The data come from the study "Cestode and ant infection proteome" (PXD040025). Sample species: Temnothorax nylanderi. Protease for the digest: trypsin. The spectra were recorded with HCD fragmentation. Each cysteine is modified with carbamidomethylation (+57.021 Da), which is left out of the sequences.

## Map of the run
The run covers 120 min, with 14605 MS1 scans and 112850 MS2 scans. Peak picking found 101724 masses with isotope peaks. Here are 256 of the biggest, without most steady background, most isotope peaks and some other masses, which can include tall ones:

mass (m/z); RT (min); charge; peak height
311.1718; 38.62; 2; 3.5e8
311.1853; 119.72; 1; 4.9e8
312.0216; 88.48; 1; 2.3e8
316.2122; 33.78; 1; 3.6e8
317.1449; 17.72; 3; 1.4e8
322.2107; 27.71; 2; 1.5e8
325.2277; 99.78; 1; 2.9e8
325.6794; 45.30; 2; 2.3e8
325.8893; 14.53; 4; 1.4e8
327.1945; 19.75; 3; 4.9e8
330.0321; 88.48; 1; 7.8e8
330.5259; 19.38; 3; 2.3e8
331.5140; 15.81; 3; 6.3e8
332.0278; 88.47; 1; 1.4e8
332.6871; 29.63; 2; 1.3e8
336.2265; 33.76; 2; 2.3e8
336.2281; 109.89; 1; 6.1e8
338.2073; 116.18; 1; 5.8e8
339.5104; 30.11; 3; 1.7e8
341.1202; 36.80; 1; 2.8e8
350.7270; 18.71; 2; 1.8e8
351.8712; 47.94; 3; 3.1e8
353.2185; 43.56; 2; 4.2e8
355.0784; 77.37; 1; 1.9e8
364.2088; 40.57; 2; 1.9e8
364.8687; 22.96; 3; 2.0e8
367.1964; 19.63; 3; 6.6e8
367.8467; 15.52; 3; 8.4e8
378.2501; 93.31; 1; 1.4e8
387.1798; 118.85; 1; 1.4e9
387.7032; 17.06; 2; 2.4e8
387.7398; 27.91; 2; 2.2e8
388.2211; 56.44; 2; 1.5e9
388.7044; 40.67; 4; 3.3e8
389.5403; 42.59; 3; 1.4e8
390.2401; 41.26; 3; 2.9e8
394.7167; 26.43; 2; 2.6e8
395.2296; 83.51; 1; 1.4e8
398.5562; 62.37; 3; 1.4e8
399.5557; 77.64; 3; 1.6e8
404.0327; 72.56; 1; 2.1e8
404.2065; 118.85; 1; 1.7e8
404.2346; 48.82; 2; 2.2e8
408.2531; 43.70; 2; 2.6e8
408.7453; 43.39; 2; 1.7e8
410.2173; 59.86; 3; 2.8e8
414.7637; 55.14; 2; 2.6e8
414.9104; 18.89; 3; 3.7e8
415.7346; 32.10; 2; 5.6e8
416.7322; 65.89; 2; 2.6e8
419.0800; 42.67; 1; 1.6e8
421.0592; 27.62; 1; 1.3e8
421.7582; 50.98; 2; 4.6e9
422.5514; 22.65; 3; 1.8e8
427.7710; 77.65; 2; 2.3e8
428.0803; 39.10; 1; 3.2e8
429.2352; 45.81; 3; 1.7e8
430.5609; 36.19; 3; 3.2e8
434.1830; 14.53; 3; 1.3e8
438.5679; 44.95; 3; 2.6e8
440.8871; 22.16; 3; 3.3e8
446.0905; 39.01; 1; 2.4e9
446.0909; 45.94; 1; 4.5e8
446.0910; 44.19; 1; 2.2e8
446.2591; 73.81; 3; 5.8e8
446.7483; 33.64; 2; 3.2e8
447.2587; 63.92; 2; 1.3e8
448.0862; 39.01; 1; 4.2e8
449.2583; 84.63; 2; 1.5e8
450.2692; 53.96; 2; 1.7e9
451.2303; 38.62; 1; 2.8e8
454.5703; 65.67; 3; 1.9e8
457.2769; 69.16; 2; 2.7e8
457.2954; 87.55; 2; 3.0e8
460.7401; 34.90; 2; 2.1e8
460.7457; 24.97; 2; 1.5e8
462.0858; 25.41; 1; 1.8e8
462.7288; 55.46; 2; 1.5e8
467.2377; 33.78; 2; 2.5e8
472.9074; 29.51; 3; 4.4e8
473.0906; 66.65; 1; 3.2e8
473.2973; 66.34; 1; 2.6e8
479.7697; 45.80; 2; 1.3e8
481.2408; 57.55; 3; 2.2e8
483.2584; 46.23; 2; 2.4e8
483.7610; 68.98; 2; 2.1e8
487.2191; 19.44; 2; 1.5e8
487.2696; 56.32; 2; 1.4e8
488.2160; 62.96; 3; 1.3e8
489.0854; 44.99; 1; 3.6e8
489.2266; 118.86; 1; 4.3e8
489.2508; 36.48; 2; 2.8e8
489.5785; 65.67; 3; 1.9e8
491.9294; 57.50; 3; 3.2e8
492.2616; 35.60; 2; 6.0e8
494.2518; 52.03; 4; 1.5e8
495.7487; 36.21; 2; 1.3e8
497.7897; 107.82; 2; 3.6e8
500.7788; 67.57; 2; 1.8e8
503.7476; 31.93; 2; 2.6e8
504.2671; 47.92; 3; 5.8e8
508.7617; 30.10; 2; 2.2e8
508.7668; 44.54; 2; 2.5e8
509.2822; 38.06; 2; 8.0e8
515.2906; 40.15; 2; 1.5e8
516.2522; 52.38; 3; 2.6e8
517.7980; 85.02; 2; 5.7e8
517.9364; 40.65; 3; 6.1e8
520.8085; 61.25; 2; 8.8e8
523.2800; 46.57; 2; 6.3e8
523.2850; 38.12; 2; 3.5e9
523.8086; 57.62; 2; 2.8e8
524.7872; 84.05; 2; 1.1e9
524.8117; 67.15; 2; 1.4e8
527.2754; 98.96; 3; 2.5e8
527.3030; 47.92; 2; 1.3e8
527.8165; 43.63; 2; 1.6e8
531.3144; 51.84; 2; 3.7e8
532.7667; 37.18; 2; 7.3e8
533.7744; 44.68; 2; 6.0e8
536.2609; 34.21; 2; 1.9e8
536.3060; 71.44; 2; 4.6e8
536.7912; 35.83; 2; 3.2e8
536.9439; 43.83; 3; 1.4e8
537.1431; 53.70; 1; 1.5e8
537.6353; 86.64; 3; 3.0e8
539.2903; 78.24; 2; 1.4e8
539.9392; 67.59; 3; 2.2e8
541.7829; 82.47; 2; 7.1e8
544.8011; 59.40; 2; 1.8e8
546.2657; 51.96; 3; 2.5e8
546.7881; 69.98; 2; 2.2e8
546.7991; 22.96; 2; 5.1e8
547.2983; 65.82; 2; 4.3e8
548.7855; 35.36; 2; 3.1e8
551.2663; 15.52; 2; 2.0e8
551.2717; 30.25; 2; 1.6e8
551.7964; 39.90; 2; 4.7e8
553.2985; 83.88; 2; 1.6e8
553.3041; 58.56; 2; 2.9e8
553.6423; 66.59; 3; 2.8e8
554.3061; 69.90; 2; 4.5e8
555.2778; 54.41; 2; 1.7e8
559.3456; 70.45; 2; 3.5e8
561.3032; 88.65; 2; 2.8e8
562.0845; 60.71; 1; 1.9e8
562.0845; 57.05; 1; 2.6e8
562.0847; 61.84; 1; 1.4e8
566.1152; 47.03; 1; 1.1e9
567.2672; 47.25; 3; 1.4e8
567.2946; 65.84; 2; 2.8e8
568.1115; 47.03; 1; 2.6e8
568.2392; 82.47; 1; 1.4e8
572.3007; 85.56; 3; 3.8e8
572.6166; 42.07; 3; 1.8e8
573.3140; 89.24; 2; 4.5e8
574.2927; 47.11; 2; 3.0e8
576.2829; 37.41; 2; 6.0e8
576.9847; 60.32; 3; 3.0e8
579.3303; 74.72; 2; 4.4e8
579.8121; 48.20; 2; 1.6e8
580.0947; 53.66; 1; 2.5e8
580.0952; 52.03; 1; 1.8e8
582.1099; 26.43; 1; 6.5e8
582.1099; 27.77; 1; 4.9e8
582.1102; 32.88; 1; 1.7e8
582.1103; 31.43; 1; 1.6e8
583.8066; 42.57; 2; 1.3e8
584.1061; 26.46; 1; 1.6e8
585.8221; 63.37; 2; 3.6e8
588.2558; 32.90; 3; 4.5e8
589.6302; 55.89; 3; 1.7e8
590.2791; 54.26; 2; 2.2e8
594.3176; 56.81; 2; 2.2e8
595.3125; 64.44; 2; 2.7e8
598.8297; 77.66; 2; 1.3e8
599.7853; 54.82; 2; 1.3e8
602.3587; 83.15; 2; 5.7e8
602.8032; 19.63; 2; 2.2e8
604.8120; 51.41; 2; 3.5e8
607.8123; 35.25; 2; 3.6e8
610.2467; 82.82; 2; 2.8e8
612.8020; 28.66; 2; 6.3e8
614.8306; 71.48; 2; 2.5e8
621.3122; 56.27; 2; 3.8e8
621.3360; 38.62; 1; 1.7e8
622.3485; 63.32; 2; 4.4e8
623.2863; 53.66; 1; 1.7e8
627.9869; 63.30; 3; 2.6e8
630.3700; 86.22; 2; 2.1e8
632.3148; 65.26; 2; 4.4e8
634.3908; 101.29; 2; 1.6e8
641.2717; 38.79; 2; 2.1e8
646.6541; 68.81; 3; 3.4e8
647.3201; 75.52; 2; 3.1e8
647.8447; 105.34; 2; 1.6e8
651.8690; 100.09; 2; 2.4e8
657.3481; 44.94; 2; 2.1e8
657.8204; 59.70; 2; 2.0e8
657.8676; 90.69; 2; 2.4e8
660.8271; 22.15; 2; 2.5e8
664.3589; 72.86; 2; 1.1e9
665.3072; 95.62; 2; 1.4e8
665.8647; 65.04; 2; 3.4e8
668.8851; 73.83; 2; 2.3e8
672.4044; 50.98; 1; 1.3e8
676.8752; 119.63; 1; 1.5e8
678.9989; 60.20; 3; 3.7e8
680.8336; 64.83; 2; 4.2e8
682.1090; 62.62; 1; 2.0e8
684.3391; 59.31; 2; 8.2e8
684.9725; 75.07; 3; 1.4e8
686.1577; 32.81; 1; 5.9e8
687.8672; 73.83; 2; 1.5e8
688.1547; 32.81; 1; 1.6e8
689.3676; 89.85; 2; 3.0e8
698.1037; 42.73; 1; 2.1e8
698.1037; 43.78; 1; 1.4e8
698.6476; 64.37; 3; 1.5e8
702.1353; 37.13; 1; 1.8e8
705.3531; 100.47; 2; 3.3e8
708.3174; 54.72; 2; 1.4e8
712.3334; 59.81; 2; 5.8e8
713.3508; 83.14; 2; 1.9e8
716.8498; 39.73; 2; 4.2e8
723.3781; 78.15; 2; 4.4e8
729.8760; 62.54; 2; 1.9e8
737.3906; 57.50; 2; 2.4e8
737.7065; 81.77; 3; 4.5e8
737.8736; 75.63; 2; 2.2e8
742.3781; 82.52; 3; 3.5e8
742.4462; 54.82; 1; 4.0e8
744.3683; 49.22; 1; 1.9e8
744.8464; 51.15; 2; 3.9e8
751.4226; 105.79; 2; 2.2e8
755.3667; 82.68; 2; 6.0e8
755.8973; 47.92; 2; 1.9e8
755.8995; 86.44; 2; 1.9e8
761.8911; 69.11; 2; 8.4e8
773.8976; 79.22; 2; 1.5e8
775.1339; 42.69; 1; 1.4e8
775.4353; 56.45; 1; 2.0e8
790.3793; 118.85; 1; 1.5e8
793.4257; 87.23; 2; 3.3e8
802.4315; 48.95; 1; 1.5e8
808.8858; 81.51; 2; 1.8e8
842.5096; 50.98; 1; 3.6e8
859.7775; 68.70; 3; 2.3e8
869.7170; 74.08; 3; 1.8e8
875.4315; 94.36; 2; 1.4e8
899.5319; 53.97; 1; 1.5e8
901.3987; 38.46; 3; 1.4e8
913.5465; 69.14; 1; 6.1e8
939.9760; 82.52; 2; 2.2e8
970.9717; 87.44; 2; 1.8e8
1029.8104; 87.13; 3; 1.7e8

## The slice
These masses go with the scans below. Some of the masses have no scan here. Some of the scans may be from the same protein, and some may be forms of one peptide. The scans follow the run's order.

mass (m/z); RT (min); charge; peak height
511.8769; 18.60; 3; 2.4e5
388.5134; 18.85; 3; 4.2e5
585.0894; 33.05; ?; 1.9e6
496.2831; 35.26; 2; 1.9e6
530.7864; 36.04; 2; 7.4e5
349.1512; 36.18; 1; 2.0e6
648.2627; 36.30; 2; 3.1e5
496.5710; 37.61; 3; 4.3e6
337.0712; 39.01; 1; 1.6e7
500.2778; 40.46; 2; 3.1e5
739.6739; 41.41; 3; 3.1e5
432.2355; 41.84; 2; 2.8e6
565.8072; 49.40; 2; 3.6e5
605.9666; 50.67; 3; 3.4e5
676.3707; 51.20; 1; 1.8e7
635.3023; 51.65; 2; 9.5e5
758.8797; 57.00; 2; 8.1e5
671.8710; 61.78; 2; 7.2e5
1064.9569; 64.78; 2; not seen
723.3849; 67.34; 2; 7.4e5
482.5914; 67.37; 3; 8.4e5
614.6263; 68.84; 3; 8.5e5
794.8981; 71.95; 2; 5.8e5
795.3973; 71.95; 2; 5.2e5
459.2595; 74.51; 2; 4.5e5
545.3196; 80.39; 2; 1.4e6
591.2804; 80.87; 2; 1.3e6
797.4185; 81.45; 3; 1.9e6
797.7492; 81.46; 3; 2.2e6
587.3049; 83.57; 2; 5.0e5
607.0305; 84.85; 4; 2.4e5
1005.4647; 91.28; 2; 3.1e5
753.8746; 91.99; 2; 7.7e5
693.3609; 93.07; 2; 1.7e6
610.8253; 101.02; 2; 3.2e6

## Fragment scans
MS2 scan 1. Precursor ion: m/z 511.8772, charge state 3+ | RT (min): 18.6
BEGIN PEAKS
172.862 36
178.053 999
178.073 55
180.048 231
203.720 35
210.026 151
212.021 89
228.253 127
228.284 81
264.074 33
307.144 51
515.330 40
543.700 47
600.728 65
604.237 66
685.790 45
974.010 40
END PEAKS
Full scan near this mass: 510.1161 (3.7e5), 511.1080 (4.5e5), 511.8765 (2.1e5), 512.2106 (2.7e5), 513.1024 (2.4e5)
Leading candidate: YGLNCANHCHCK (confidence 90%)
From: Protein draper-like isoform X1 (LOC112466761, A0A6J1R6Z3, Temnothorax curvispinosus)
Peak annotations:
307.144	y2
543.700	y8(2+)
600.728	y9(2+)
604.237	y4
685.790	y11(2+)

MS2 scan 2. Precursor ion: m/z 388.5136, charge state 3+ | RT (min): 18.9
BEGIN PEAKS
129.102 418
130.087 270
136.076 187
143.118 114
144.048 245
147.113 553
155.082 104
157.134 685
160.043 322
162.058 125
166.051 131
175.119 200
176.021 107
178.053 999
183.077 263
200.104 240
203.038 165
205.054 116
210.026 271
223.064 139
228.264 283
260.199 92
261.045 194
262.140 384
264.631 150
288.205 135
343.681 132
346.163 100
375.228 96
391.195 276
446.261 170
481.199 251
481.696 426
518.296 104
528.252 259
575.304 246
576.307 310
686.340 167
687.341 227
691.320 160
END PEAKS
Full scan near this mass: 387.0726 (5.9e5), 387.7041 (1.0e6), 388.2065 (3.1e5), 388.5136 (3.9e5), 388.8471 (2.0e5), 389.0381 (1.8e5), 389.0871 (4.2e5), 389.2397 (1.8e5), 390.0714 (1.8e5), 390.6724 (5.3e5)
Leading candidate: AIQCYHESR (confidence 60%); else other (confidence 40%)
From: Glycine cleavage system P protein (LOC112466467, A0A6J1R7Z1, Temnothorax curvispinosus), if the peptide is right
Peak annotations:
136.076	immonium Y
157.134	a2
175.119	y1
264.631	y4(2+)
346.163	y5(2+)
391.195	y3
481.199	y7-H2O(2+)
481.696	y7-NH3(2+)
528.252	y4
691.320	y5

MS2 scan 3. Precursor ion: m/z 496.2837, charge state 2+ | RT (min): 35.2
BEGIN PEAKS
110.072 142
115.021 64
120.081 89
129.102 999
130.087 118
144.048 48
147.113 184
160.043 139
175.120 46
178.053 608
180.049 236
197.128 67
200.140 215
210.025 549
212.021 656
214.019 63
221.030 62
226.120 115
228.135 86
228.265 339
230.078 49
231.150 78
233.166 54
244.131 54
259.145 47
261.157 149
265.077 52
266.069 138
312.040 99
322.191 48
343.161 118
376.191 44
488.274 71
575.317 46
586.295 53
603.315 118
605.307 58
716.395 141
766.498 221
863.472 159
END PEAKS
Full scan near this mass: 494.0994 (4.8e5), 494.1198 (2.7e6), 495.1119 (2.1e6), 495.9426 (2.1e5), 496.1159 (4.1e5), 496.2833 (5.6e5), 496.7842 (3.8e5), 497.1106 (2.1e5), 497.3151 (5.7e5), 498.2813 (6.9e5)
Leading candidate: KFIDNINK (confidence 99%)
From: acid phosphatase (DBV15_05867, A0A4V3SBL7, Temnothorax longispinosus)
Peak annotations:
120.081	immonium F
129.102	y1-H2O
130.087	y1-NH3
147.113	y1
244.131	y2-NH3
259.145	b2-NH3
261.157	y2
488.274	y4
603.315	y5
716.395	y6
863.472	y7

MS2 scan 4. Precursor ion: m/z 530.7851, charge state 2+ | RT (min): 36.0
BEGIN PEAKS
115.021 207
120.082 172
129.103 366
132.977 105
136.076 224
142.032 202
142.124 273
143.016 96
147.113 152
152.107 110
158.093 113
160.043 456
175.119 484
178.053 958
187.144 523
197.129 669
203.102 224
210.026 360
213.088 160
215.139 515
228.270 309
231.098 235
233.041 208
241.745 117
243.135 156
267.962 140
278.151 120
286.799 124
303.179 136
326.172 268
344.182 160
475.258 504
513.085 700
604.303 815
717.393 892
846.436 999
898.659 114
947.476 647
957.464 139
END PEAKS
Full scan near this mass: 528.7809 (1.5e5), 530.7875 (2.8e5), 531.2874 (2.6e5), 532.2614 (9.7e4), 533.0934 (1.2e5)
Leading candidate: LTELETAQR (confidence 99%)
From: Myosin heavy chain, non-muscle isoform X1 (LOC112457449, A0A6J1Q281, Temnothorax curvispinosus)
Peak annotations:
158.093	y1-NH3
175.119	y1
187.144	a2
197.129	b2-H2O
203.102	TE-CO internal
213.088	TE-H2O internal
215.139	b2
231.098	TE internal
243.135	EL internal
303.179	y2
326.172	b3-H2O
344.182	b3
475.258	y4
604.303	y5
717.393	y6
846.436	y7
947.476	y8

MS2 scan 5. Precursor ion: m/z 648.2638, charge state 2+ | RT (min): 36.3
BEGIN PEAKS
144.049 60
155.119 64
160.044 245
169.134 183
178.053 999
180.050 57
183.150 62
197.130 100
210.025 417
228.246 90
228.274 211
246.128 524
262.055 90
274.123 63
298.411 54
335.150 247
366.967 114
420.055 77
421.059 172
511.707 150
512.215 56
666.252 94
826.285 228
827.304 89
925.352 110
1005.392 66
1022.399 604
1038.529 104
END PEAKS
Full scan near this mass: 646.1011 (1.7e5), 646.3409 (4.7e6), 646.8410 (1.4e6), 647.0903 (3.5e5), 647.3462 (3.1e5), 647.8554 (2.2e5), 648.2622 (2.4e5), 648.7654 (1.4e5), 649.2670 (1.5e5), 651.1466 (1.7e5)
Leading candidate: CIPVCSEDCR (confidence 99%)
From: Protein draper-like isoform X1 (LOC112466761, A0A6J1R6Z3, Temnothorax curvispinosus)
Peak annotations:
246.128	a2
274.123	b2
335.150	y2
511.707	y8(2+)
666.252	y5
826.285	y6
925.352	y7
1022.399	y8

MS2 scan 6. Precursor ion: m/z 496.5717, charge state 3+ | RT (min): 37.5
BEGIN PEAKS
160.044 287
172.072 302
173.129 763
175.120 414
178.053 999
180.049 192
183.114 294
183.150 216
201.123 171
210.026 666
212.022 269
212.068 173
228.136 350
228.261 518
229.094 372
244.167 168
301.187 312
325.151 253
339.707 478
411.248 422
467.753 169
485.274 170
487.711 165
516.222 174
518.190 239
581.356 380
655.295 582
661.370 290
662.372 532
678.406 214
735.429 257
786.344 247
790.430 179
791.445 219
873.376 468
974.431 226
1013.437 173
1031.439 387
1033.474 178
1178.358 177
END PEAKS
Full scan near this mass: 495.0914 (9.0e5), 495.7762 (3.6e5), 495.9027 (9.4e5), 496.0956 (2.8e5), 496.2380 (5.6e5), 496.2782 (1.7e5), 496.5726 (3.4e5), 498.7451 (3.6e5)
Leading candidate: unassigned

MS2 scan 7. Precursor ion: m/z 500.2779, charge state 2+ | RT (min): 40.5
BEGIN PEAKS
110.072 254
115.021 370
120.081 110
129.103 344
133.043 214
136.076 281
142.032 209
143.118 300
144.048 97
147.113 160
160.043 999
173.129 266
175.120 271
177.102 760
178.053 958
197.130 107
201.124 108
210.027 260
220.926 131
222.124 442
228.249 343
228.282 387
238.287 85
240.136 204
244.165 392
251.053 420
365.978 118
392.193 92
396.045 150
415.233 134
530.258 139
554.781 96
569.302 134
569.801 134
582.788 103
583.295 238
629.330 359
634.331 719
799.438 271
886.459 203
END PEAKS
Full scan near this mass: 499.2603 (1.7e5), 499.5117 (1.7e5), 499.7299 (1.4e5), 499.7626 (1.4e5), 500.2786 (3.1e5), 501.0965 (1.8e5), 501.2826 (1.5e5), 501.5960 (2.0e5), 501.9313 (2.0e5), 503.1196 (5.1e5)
Leading candidate: LSGIVDGNPK (confidence 99%)
From: CHK kinase-like domain-containing protein (DBV15_12782, A0A4S2KJS7, Temnothorax longispinosus)
Peak annotations:
129.103	y1-H2O
147.113	y1
173.129	a2
201.124	b2
240.136	b3-H2O
244.165	y2
415.233	y4
530.258	y5
629.330	y6
799.438	y8
886.459	y9

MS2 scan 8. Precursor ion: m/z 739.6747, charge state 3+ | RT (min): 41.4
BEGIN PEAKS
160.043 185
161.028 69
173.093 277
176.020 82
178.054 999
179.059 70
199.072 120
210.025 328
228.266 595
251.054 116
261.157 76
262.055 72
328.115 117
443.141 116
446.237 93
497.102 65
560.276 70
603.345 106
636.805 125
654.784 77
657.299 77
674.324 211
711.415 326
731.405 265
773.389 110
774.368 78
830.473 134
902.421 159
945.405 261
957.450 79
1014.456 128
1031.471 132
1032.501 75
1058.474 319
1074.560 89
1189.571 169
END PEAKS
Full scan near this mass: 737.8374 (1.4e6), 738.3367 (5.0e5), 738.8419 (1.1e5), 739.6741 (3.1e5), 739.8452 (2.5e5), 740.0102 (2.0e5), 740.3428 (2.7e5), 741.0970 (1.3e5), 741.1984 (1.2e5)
Leading candidate: TAENERDELQEEVNNNANK (confidence 99%)
From: Myosin heavy chain, non-muscle isoform X1 (LOC112457449, A0A6J1Q281, Temnothorax curvispinosus)
Peak annotations:
173.093	b2
261.157	y2
446.237	y4
560.276	y5
636.805	y11(2+)
657.299	y6-NH3
674.324	y6
773.389	y7
902.421	y8
945.405	b8
1014.456	y9-NH3
1031.471	y9
1058.474	b9

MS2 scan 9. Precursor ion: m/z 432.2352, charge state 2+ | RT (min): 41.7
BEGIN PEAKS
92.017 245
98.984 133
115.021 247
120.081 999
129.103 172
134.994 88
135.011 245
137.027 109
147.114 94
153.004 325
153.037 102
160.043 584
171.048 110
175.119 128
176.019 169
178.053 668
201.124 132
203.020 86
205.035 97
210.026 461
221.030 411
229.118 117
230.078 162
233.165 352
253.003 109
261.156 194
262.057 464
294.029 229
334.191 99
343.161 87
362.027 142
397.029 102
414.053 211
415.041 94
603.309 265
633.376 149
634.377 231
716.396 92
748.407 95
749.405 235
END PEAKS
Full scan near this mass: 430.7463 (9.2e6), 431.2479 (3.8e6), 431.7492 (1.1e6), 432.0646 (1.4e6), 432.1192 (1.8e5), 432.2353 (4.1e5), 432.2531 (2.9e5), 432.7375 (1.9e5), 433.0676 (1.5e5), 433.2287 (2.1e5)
Leading candidate: FIDNINK (confidence 95%)
From: acid phosphatase (DBV15_05867, A0A4V3SBL7, Temnothorax longispinosus)
Peak annotations:
120.081	immonium F
129.103	y1-H2O
147.114	y1
233.165	a2
261.156	b2
343.161	IDN internal
603.309	b5
716.396	y6

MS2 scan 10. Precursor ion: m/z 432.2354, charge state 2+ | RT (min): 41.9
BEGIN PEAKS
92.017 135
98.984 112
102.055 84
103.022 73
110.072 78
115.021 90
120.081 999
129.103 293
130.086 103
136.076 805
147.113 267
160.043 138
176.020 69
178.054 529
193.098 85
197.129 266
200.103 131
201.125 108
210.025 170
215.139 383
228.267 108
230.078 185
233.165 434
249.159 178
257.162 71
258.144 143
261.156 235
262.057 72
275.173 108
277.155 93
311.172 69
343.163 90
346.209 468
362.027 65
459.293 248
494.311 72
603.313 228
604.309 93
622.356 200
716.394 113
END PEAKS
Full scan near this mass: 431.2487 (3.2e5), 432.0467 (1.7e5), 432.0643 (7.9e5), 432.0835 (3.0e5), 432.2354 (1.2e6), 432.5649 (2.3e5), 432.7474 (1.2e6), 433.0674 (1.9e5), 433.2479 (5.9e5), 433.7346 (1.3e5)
The same precursor as scan 9 and at about the same time. Recurring here: scan 9's b2, b5, y1 and y6.
Leading candidate: FIDNINK (confidence 95%)
From: acid phosphatase (DBV15_05867, A0A4V3SBL7, Temnothorax longispinosus)
Peak annotations:
120.081	immonium F
129.103	y1-H2O
130.086	y1-NH3
147.113	y1
233.165	a2
261.156	b2
343.163	IDN internal
603.313	b5
716.394	y6

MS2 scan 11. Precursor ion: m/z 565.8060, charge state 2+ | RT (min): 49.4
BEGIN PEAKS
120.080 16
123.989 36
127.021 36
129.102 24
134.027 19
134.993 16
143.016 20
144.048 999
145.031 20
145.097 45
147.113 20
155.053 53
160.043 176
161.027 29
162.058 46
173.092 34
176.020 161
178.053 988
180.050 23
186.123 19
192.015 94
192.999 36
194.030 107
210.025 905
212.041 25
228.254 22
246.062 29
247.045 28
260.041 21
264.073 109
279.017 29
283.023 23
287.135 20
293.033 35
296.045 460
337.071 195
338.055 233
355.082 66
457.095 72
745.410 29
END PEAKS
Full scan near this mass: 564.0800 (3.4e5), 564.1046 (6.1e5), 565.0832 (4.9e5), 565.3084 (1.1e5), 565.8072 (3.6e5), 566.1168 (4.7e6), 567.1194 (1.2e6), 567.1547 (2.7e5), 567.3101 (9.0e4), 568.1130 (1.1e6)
Leading candidate: TANVEAVDIAK (confidence 90%)
From: Glycine cleavage system P protein (LOC112466467, A0A6J1R7Z1, Temnothorax curvispinosus)
Peak annotations:
129.102	y1-H2O
145.097	a2
147.113	y1
173.092	b2
287.135	b3
745.410	y7

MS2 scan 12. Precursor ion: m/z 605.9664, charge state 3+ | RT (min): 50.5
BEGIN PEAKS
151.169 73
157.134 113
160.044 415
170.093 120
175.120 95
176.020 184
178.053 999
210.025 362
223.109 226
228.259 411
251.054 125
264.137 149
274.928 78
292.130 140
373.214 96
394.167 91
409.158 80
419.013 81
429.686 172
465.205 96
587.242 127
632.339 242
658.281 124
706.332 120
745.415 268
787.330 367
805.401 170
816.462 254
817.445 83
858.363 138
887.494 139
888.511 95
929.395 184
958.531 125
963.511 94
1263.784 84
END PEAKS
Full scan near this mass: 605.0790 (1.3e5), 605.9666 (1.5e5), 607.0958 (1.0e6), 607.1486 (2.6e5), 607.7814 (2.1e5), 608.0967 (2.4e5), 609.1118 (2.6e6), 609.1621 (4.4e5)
Leading candidate: RADDEAEAAAALEEARK (confidence 99%)
From: Myosin heavy chain, non-muscle isoform X1 (LOC112457449, A0A6J1Q281, Temnothorax curvispinosus)
Peak annotations:
373.214	y6(2+)
394.167	b7(2+)
429.686	b8(2+)
465.205	b9(2+)
587.242	b5
632.339	y5
658.281	b6
745.415	y6
787.330	b7
816.462	y7
858.363	b8
887.494	y8
929.395	b9
958.531	y9

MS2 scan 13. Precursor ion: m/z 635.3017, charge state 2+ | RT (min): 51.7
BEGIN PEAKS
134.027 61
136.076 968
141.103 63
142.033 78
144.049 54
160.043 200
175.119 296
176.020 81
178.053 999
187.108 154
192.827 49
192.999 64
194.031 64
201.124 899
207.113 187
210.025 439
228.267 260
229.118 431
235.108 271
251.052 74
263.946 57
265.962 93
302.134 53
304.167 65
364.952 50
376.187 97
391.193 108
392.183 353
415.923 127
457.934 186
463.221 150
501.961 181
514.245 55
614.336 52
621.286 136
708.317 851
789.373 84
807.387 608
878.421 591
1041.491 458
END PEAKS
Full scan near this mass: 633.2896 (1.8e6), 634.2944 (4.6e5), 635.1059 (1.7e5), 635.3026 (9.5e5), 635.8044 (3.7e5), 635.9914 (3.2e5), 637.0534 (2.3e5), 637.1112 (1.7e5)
Leading candidate: DIYAVSTETDR (confidence 99%)
From: acid phosphatase (DBV15_05867, A0A4V3SBL7, Temnothorax longispinosus)
Peak annotations:
136.076	immonium Y
175.119	y1
187.108	VS internal
201.124	a2
207.113	YA-CO internal
229.118	b2
235.108	YA internal
391.193	y3
392.183	b3
463.221	b4
621.286	y5
708.317	y6
789.373	y7-H2O
807.387	y7
878.421	y8
1041.491	y9

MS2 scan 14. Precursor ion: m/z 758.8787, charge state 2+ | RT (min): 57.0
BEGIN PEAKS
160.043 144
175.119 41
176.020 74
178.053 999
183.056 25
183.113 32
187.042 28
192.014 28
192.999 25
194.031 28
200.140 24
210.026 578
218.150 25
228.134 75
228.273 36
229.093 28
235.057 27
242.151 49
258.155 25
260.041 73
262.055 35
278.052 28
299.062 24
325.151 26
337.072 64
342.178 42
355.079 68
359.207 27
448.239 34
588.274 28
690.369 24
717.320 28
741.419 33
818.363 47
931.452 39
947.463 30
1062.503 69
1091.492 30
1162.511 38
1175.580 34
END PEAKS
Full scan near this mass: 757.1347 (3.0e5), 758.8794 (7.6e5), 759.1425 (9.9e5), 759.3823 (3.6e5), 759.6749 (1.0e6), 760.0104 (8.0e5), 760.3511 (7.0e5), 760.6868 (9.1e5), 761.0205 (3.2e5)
Leading candidate: INNLDEQLETEAK (confidence 90%)
From: Myosin heavy chain, non-muscle isoform X1 (LOC112457449, A0A6J1Q281, Temnothorax curvispinosus)
Peak annotations:
200.140	a2
218.150	y2
228.134	b2
325.151	b3-NH3
342.178	b3
448.239	y4
690.369	y6
947.463	y8
1062.503	y9
1175.580	y10

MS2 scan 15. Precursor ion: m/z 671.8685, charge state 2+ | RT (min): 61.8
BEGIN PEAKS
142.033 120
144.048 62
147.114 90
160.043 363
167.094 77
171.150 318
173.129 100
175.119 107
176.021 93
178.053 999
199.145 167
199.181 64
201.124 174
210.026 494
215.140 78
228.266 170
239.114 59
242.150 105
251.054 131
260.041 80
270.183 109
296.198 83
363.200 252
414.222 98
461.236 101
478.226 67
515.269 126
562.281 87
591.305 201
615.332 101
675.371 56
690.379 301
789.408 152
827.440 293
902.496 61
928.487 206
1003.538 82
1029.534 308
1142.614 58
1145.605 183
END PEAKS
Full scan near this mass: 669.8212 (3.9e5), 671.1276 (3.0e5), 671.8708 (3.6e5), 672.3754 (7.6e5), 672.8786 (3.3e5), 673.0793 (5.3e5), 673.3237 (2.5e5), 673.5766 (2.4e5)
Leading candidate: LSITTHVLDTSR (confidence 99%)
From: hydroxyisourate hydrolase (LOC112464211, A0A6J1QW26, Temnothorax curvispinosus)
Peak annotations:
173.129	a2
175.119	y1
201.124	b2
296.198	b3-H2O
363.200	y3
414.222	y7(2+)
478.226	y4
515.269	y9(2+)
591.305	y5
615.332	y11(2+)
690.379	y6
827.440	y7
928.487	y8
1029.534	y9
1142.614	y10

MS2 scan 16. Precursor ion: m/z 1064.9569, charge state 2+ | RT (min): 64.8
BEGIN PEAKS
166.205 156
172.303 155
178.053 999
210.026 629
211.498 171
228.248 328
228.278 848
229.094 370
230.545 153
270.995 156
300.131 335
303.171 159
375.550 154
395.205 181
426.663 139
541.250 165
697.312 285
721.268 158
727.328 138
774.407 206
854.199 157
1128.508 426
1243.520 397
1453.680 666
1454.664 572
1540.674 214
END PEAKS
Leading candidate: NNAQCSPIDGTCICAAGYR as its M+1 isotope (confidence 90%)
From: Protein draper-like isoform X1 (LOC112466761, A0A6J1R6Z3, Temnothorax curvispinosus)
Peak annotations:
229.094	b2
300.131	b3
395.205	y3
697.312	y6
727.328	y13(2+)
1128.508	y10
1243.520	y11
1453.680	y13
1540.674	y14

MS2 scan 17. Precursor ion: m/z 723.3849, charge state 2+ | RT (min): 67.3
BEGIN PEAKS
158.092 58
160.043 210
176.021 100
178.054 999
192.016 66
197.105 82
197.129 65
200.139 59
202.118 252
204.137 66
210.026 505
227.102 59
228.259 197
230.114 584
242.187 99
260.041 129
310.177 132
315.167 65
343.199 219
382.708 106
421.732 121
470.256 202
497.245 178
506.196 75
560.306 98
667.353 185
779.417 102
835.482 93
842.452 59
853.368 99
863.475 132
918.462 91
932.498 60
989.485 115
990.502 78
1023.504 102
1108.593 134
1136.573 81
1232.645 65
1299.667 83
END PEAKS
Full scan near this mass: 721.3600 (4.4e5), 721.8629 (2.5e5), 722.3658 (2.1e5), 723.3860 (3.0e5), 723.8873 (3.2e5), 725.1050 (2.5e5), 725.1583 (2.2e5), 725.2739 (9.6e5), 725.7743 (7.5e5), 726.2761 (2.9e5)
Leading candidate: GRPADGLPVCLYK (confidence 99%)
From: hydroxyisourate hydrolase (LOC112464211, A0A6J1QW26, Temnothorax curvispinosus)
Peak annotations:
197.105	b2-NH3
310.177	y2
382.708	b8(2+)
497.245	b5
667.353	b7
779.417	y6
835.482	a9
863.475	b9
932.498	y8-NH3
1023.504	b10
1108.593	a11
1136.573	b11
1232.645	y11
1299.667	b12

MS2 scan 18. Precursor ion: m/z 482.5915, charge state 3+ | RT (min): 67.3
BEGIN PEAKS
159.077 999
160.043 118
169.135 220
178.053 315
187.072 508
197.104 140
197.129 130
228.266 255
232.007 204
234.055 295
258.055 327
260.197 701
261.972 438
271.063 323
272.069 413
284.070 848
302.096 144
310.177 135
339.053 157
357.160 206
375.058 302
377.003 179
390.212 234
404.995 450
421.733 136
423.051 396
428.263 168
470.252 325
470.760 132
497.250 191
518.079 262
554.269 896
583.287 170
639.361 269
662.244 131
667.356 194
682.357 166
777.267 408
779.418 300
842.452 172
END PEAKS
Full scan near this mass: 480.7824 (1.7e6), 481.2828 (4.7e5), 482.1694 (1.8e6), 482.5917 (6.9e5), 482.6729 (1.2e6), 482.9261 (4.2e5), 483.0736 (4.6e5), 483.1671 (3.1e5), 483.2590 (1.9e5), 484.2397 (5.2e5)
The same neutral mass as scan 17, at another charge and at about the same time. The peaks in common include that scan's b5, b7, y2 and y6.
Leading candidate: GRPADGLPVCLYK (confidence 99%)
From: hydroxyisourate hydrolase (LOC112464211, A0A6J1QW26, Temnothorax curvispinosus)
Peak annotations:
197.104	b2-NH3
310.177	y2
390.212	y6(2+)
497.250	b5
554.269	b6
583.287	y4
639.361	a7
667.356	b7
682.357	y5
779.418	y6

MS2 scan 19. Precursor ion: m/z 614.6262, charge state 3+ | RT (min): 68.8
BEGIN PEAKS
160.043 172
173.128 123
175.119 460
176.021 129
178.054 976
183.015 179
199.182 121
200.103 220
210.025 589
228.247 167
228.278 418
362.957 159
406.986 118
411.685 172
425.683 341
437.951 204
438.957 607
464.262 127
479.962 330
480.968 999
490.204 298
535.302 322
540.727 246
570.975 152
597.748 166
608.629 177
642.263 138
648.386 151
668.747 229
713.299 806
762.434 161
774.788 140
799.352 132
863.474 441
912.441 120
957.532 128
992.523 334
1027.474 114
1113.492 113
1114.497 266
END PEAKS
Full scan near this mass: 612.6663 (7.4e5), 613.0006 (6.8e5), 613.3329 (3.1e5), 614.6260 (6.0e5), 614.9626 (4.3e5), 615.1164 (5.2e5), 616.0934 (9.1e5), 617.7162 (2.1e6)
Leading candidate: M(+15.99)YVYS(-18.01)AHETNIAAFAR (confidence 80%); else other (confidence 20%)
From: acid phosphatase (DBV15_05867, A0A4V3SBL7, Temnothorax longispinosus), if the peptide is right
Peak annotations:
175.119	y1
425.683	b7(2+)
464.262	y4
490.204	b8(2+)
535.302	y5
540.727	b9(2+)
597.748	b10(2+)
608.629	precursor-H2O(3+)
642.263	b5
648.386	y6
713.299	b6
762.434	y7
863.474	y8
992.523	y9

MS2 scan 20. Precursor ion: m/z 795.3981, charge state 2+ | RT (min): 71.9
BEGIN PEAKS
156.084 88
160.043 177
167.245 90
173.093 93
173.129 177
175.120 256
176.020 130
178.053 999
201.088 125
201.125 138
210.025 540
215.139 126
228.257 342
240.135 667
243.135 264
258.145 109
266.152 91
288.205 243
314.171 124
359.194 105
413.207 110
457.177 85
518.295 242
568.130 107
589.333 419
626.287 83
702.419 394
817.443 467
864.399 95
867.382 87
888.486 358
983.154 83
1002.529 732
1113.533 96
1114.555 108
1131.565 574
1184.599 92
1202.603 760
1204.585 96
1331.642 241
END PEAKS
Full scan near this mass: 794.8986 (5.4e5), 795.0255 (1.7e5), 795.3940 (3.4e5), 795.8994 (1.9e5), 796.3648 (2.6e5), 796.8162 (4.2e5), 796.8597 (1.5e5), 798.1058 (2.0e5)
Leading candidate: GSLEAENADLATELR as its M+1 isotope (confidence 99%)
From: Myosin heavy chain, non-muscle isoform X1 (LOC112457449, A0A6J1Q281, Temnothorax curvispinosus)
Peak annotations:
173.093	AT internal
173.129	SL-CO internal
175.120	y1
201.088	EA internal
201.125	SL internal
215.139	LE-CO internal
240.135	b3-H2O
243.135	LE internal
258.145	b3
288.205	y2
314.171	LEA internal
518.295	y4
589.333	y5
702.419	y6
817.443	y7
888.486	y8
1002.529	y9
1114.555	y10-NH3
1131.565	y10
1184.599	y11-H2O
1202.603	y11
1331.642	y12

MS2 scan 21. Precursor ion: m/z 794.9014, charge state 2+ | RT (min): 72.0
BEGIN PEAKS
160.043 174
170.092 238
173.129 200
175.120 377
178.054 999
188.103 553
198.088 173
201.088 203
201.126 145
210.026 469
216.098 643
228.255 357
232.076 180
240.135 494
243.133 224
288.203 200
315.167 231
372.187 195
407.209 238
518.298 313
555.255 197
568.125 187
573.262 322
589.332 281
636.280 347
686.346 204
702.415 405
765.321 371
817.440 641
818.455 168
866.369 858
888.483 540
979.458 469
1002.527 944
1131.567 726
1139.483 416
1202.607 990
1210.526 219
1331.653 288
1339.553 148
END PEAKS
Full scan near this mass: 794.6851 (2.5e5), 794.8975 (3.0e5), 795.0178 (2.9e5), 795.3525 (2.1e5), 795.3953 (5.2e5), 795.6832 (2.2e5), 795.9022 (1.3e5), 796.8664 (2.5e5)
Leading candidate: GSLEAENADLATELR (confidence 90%)
From: Myosin heavy chain, non-muscle isoform X1 (LOC112457449, A0A6J1Q281, Temnothorax curvispinosus)
Peak annotations:
173.129	SL-CO internal
175.120	y1
201.088	EA internal
201.126	SL internal
240.135	b3-H2O
243.133	LE internal
288.203	y2
518.298	y4
589.332	y5
702.415	y6
817.440	y7
888.483	y8
1002.527	y9
1131.567	y10
1202.607	y11
1331.653	y12

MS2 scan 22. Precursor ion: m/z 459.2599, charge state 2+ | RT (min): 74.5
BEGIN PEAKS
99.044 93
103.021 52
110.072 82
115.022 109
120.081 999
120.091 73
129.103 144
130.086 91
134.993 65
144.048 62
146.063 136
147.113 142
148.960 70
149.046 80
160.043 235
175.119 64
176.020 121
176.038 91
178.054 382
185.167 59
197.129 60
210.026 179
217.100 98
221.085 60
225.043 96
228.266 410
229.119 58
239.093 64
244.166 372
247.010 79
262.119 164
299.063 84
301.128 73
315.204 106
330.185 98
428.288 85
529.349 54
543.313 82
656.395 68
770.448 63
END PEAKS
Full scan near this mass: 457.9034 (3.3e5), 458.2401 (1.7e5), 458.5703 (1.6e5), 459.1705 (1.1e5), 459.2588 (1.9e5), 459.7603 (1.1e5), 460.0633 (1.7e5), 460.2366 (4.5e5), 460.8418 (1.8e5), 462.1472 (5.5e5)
Leading candidate: FNIDLAPK (confidence 99%)
From: Rab proteins geranylgeranyltransferase component A (DBV15_11196, A0A4S2JTZ6, Temnothorax longispinosus)
Peak annotations:
120.081	immonium F
129.103	y1-H2O
130.086	y1-NH3
147.113	y1
244.166	y2
262.119	b2
315.204	y3
428.288	y4
543.313	y5
656.395	y6
770.448	y7

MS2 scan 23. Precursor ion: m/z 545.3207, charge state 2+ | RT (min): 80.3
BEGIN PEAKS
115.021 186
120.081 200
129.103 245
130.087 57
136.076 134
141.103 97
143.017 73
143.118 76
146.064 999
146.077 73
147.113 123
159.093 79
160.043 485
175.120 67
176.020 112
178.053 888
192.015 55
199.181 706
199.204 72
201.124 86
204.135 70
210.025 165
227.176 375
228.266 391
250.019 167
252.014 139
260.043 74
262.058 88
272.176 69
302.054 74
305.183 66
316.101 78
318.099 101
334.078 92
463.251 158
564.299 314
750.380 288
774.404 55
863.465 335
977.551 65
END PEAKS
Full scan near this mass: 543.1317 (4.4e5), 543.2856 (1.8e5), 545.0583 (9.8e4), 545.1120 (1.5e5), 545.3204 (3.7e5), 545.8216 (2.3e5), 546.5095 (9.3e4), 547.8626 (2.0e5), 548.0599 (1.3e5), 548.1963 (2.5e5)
Leading candidate: ILLWTGTTGK (confidence 99%)
From: acid phosphatase (DBV15_05867, A0A4V3SBL7, Temnothorax longispinosus)
Peak annotations:
129.103	y1-H2O
130.087	y1-NH3
147.113	y1
159.093	immonium W
199.181	a2
204.135	y2
227.176	b2
305.183	y3
463.251	y5
564.299	y6
750.380	y7
863.465	y8

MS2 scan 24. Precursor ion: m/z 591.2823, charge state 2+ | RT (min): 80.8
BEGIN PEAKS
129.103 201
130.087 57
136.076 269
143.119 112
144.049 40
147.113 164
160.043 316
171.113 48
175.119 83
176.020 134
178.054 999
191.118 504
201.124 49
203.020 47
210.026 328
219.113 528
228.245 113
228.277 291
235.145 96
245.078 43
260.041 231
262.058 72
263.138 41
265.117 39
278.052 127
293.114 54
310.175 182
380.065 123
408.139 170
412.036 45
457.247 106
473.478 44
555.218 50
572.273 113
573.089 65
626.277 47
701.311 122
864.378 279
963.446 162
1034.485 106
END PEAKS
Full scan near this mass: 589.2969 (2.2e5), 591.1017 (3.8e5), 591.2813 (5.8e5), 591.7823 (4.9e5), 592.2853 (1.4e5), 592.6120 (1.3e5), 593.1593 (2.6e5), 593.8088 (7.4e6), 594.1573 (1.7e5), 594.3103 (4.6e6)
Leading candidate: FAVYEDFYK (confidence 99%)
From: acid phosphatase (DBV15_05867, A0A4V3SBL7, Temnothorax longispinosus)
Peak annotations:
129.103	y1-H2O
130.087	y1-NH3
136.076	immonium Y
147.113	y1
191.118	a2
219.113	b2
310.175	y2
408.139	YED internal
457.247	y3
572.273	y4
701.311	y5
864.378	y6
963.446	y7
1034.485	y8

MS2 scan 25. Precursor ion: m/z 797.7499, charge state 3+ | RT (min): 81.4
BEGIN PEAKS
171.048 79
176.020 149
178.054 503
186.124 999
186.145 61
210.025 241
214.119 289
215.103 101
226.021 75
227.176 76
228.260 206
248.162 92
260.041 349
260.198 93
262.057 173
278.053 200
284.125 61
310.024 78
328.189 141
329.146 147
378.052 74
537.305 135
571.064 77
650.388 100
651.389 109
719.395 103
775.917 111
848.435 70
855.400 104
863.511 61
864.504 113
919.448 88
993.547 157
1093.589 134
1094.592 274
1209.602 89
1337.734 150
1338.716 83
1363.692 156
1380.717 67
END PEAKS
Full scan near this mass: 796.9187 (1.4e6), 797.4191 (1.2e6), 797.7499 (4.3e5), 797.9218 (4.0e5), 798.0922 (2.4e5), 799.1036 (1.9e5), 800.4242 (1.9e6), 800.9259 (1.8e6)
Leading candidate: VDILLKPQNCPTYESALAETK as its M+1 isotope (confidence 65%); else VDILLKPQN(+0.98)CPTYESALAETK (confidence 20%); else other (confidence 15%)
From: acid phosphatase (DBV15_05867, A0A4V3SBL7, Temnothorax longispinosus)
Peak annotations for the first candidate:
215.103	b2
248.162	y2
328.189	b3
719.395	y7
848.435	y8
1209.602	y11

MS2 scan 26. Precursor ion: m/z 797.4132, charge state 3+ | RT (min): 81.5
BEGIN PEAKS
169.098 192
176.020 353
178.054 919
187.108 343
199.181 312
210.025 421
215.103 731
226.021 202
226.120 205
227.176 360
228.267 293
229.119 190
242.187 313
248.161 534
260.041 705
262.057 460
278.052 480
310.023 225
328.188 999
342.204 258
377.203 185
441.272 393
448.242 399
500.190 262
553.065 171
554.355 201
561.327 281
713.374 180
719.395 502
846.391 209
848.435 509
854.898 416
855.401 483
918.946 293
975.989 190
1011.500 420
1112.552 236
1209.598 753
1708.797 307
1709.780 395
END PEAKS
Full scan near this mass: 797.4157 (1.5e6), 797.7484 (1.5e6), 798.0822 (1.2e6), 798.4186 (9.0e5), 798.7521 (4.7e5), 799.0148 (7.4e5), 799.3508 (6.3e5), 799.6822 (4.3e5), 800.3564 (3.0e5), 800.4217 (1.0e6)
Leading candidate: VDILLKPQNCPTYESALAETK (confidence 99%)
From: acid phosphatase (DBV15_05867, A0A4V3SBL7, Temnothorax longispinosus)
Peak annotations:
187.108	a2
199.181	IL-CO internal
215.103	b2
226.120	PQ internal
227.176	IL internal
229.119	DI internal
242.187	LK internal
248.161	y2
328.188	b3
342.204	DIL internal
377.203	y3
441.272	b4
448.242	y4
500.190	PQNC internal
554.355	b5
561.327	y5
719.395	y7
846.391	y15-NH3(2+)
848.435	y8
854.898	y15(2+)
855.401	y15(2+) isotope
918.946	y16(2+)
1011.500	y9
1112.552	y10
1209.598	y11
1708.797	y15

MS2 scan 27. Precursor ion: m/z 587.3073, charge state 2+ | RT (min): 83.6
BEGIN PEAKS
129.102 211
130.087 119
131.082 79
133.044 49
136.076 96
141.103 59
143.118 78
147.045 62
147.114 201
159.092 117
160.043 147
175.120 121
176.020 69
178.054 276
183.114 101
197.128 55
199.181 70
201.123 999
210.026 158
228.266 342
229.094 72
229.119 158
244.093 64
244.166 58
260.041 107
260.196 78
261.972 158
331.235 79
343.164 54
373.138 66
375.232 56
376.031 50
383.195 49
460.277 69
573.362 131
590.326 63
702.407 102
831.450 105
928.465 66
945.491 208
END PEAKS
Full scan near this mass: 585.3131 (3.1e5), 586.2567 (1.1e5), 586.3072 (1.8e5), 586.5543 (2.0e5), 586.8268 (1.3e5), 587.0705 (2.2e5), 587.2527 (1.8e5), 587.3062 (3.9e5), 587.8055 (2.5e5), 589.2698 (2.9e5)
Leading candidate: DLNEELEALK (confidence 99%)
From: Myosin heavy chain, non-muscle isoform X1 (LOC112457449, A0A6J1Q281, Temnothorax curvispinosus)
Peak annotations:
129.102	y1-H2O
130.087	y1-NH3
147.114	y1
201.123	a2
229.119	b2
244.093	NE internal
260.196	y2
331.235	y3
343.164	b3
373.138	NEE internal
460.277	y4
573.362	y5
702.407	y6
831.450	y7
928.465	y8-NH3
945.491	y8

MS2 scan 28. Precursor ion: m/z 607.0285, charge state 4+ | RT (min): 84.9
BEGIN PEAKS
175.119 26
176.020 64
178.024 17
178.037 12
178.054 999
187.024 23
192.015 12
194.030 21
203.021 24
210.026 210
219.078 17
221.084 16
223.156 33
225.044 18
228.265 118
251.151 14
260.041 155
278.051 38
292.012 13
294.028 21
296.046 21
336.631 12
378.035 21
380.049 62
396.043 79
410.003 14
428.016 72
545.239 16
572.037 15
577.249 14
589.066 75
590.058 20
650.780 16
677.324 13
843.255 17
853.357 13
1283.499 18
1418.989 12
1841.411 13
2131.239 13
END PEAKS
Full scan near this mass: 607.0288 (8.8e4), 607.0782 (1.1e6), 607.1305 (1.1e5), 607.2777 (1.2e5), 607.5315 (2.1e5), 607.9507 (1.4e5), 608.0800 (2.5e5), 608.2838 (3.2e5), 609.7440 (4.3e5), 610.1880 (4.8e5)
Leading candidate: unidentified

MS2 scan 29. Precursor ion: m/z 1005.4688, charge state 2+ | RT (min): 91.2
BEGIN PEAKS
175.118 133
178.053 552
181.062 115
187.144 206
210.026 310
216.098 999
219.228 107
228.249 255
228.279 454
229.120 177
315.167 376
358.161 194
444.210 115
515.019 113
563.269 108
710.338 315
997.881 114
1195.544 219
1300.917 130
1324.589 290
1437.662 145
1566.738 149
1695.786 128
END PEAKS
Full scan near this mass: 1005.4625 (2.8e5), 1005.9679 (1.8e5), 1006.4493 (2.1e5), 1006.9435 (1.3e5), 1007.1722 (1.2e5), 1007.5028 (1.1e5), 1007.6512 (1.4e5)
Leading candidate: SQVEELEDELQFTEDAK (confidence 99%)
From: Myosin heavy chain, non-muscle isoform X1 (LOC112457449, A0A6J1Q281, Temnothorax curvispinosus)
Peak annotations:
216.098	b2
229.120	VE internal
315.167	b3
358.161	VEE internal
444.210	b4
563.269	y5
710.338	y6
1195.544	y10
1324.589	y11
1437.662	y12
1566.738	y13
1695.786	y14

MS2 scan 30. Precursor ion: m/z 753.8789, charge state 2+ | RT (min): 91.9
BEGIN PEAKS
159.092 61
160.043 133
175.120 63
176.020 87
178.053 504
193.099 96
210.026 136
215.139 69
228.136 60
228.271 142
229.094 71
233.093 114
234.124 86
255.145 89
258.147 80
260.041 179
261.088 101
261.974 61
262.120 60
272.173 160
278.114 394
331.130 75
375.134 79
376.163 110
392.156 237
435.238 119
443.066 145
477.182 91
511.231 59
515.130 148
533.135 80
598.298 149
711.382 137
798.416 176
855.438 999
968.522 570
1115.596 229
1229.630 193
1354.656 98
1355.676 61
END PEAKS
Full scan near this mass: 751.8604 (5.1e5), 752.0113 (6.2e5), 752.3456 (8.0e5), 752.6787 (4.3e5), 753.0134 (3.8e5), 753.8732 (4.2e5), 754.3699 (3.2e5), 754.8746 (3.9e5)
Leading candidate: YNNFLGSIYYPR (confidence 90%)
From: acid phosphatase (DBV15_05867, A0A4V3SBL7, Temnothorax longispinosus)
Peak annotations:
175.120	y1
229.094	NN internal
234.124	NF-CO internal
255.145	y2-NH3
258.147	LGS internal
261.088	b2-NH3
262.120	NF internal
272.173	y2
278.114	b2
375.134	b3-NH3
376.163	NNF internal
392.156	b3
435.238	y3
598.298	y4
711.382	y5
798.416	y6
855.438	y7
968.522	y8
1115.596	y9
1229.630	y10

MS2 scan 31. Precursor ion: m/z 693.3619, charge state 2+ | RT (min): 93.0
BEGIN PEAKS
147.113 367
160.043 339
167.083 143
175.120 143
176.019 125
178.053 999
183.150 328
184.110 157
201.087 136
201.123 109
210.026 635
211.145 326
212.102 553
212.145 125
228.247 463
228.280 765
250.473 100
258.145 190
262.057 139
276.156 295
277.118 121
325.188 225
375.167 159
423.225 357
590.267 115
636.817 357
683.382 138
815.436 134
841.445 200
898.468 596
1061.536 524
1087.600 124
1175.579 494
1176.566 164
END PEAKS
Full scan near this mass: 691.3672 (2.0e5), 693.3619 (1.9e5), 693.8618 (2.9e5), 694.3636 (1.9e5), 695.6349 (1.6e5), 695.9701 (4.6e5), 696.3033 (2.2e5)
Leading candidate: LPNYGSAFLFEK (confidence 99%)
From: acid phosphatase (DBV15_05867, A0A4V3SBL7, Temnothorax longispinosus)
Peak annotations:
147.113	y1
183.150	a2
184.110	PN-CO internal
211.145	b2
212.102	PN internal
258.145	y2-H2O
276.156	y2
277.118	FE internal
325.188	b3
375.167	PNY internal
423.225	y3
636.817	y11(2+)
683.382	y5
841.445	y7
898.468	y8
1061.536	y9
1175.579	y10

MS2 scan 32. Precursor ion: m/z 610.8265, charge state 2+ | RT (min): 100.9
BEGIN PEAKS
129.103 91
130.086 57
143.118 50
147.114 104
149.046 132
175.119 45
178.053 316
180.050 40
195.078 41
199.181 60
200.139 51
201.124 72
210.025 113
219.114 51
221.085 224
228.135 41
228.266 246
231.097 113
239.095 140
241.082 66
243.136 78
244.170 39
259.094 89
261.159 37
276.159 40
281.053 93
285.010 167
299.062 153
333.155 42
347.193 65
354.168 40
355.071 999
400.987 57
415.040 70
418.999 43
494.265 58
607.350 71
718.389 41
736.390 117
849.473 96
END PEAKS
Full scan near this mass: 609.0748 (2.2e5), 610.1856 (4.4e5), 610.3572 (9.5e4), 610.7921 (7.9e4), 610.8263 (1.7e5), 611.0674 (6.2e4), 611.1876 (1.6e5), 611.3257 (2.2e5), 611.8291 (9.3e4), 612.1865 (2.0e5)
Leading candidate: EELLELFAEK (confidence 99%)
From: acid phosphatase (DBV15_05867, A0A4V3SBL7, Temnothorax longispinosus)
Peak annotations:
129.103	y1-H2O
130.086	y1-NH3
147.114	y1
231.097	a2
241.082	b2-H2O
259.094	b2
276.159	y2
347.193	y3
354.168	b3-H2O
494.265	y4
607.350	y5
718.389	y6-H2O
736.390	y6
849.473	y7

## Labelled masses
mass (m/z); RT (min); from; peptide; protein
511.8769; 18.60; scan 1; YGLNCANHCHCK; Protein draper-like isoform X1 (A0A6J1R6Z3)
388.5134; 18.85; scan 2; AIQCYHESR (uncertain); Glycine cleavage system P protein (A0A6J1R7Z1), if the peptide is right
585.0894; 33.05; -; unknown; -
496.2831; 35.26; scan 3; KFIDNINK; acid phosphatase (A0A4V3SBL7)
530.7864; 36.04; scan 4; LTELETAQR; Myosin heavy chain, non-muscle isoform X1 (A0A6J1Q281)
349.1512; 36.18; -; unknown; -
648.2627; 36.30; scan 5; CIPVCSEDCR; Protein draper-like isoform X1 (A0A6J1R6Z3)
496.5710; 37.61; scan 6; unknown; -
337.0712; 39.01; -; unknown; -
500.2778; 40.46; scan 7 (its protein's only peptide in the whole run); LSGIVDGNPK; CHK kinase-like domain-containing protein (A0A4S2KJS7) (rests on one peptide)
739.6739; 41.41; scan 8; TAENERDELQEEVNNNANK; Myosin heavy chain, non-muscle isoform X1 (A0A6J1Q281)
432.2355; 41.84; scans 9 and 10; FIDNINK; acid phosphatase (A0A4V3SBL7)
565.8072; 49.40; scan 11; TANVEAVDIAK; Glycine cleavage system P protein (A0A6J1R7Z1)
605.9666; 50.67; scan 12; RADDEAEAAAALEEARK; Myosin heavy chain, non-muscle isoform X1 (A0A6J1Q281)
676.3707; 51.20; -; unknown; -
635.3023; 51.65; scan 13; DIYAVSTETDR; acid phosphatase (A0A4V3SBL7)
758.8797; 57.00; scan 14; INNLDEQLETEAK; Myosin heavy chain, non-muscle isoform X1 (A0A6J1Q281)
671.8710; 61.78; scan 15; LSITTHVLDTSR; hydroxyisourate hydrolase (A0A6J1QW26)
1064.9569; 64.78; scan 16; NNAQCSPIDGTCICAAGYR as its M+1 isotope; Protein draper-like isoform X1 (A0A6J1R6Z3)
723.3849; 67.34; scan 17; GRPADGLPVCLYK; hydroxyisourate hydrolase (A0A6J1QW26)
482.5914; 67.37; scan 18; GRPADGLPVCLYK; hydroxyisourate hydrolase (A0A6J1QW26)
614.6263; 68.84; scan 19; M(+15.99)YVYS(-18.01)AHETNIAAFAR (uncertain); acid phosphatase (A0A4V3SBL7), if the peptide is right
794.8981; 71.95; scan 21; GSLEAENADLATELR; Myosin heavy chain, non-muscle isoform X1 (A0A6J1Q281)
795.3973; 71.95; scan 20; GSLEAENADLATELR as its M+1 isotope; Myosin heavy chain, non-muscle isoform X1 (A0A6J1Q281)
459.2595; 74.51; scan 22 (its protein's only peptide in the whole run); FNIDLAPK; Rab proteins geranylgeranyltransferase component A (A0A4S2JTZ6) (rests on one peptide)
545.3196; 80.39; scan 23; ILLWTGTTGK; acid phosphatase (A0A4V3SBL7)
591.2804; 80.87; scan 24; FAVYEDFYK; acid phosphatase (A0A4V3SBL7)
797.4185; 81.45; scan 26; VDILLKPQNCPTYESALAETK; acid phosphatase (A0A4V3SBL7)
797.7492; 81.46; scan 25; VDILLKPQNCPTYESALAETK as its M+1 isotope (uncertain); acid phosphatase (A0A4V3SBL7)
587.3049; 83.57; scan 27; DLNEELEALK; Myosin heavy chain, non-muscle isoform X1 (A0A6J1Q281)
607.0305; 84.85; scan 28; unknown; -
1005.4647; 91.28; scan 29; SQVEELEDELQFTEDAK; Myosin heavy chain, non-muscle isoform X1 (A0A6J1Q281)
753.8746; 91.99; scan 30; YNNFLGSIYYPR; acid phosphatase (A0A4V3SBL7)
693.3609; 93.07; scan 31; LPNYGSAFLFEK; acid phosphatase (A0A4V3SBL7)
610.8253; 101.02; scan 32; EELLELFAEK; acid phosphatase (A0A4V3SBL7)

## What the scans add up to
- Scans 1, 5 and 16: 3 peptides of Protein draper-like isoform X1 (LOC112466761, A0A6J1R6Z3, Temnothorax curvispinosus). These scans cover residues 99-108, 411-429 and 661-672 of its 1002 residues.
- Scans 3, 9, 10, 13, 23, 24, 25, 26, 30, 31 and 32: 9 peptides of acid phosphatase (DBV15_05867, A0A4V3SBL7, Temnothorax longispinosus). These scans cover residues 109-131, 170-190, 199-207, 277-284, 315-326, 338-347 and 389-398 of its 402 residues. Scan 19 may belong here too.
- Scans 4, 8, 12, 14, 20, 21, 27 and 29: 7 peptides of Myosin heavy chain, non-muscle isoform X1 (LOC112457449, A0A6J1Q281, Temnothorax curvispinosus). These scans cover residues 1153-1162, 1237-1251, 1389-1405, 1556-1572, 1715-1733, 1811-1819 and 1833-1845 of its 1980 residues.
- Scans 15, 17 and 18: 2 peptides of hydroxyisourate hydrolase (LOC112464211, A0A6J1QW26, Temnothorax curvispinosus). These scans cover residues 328-352 of its 438 residues.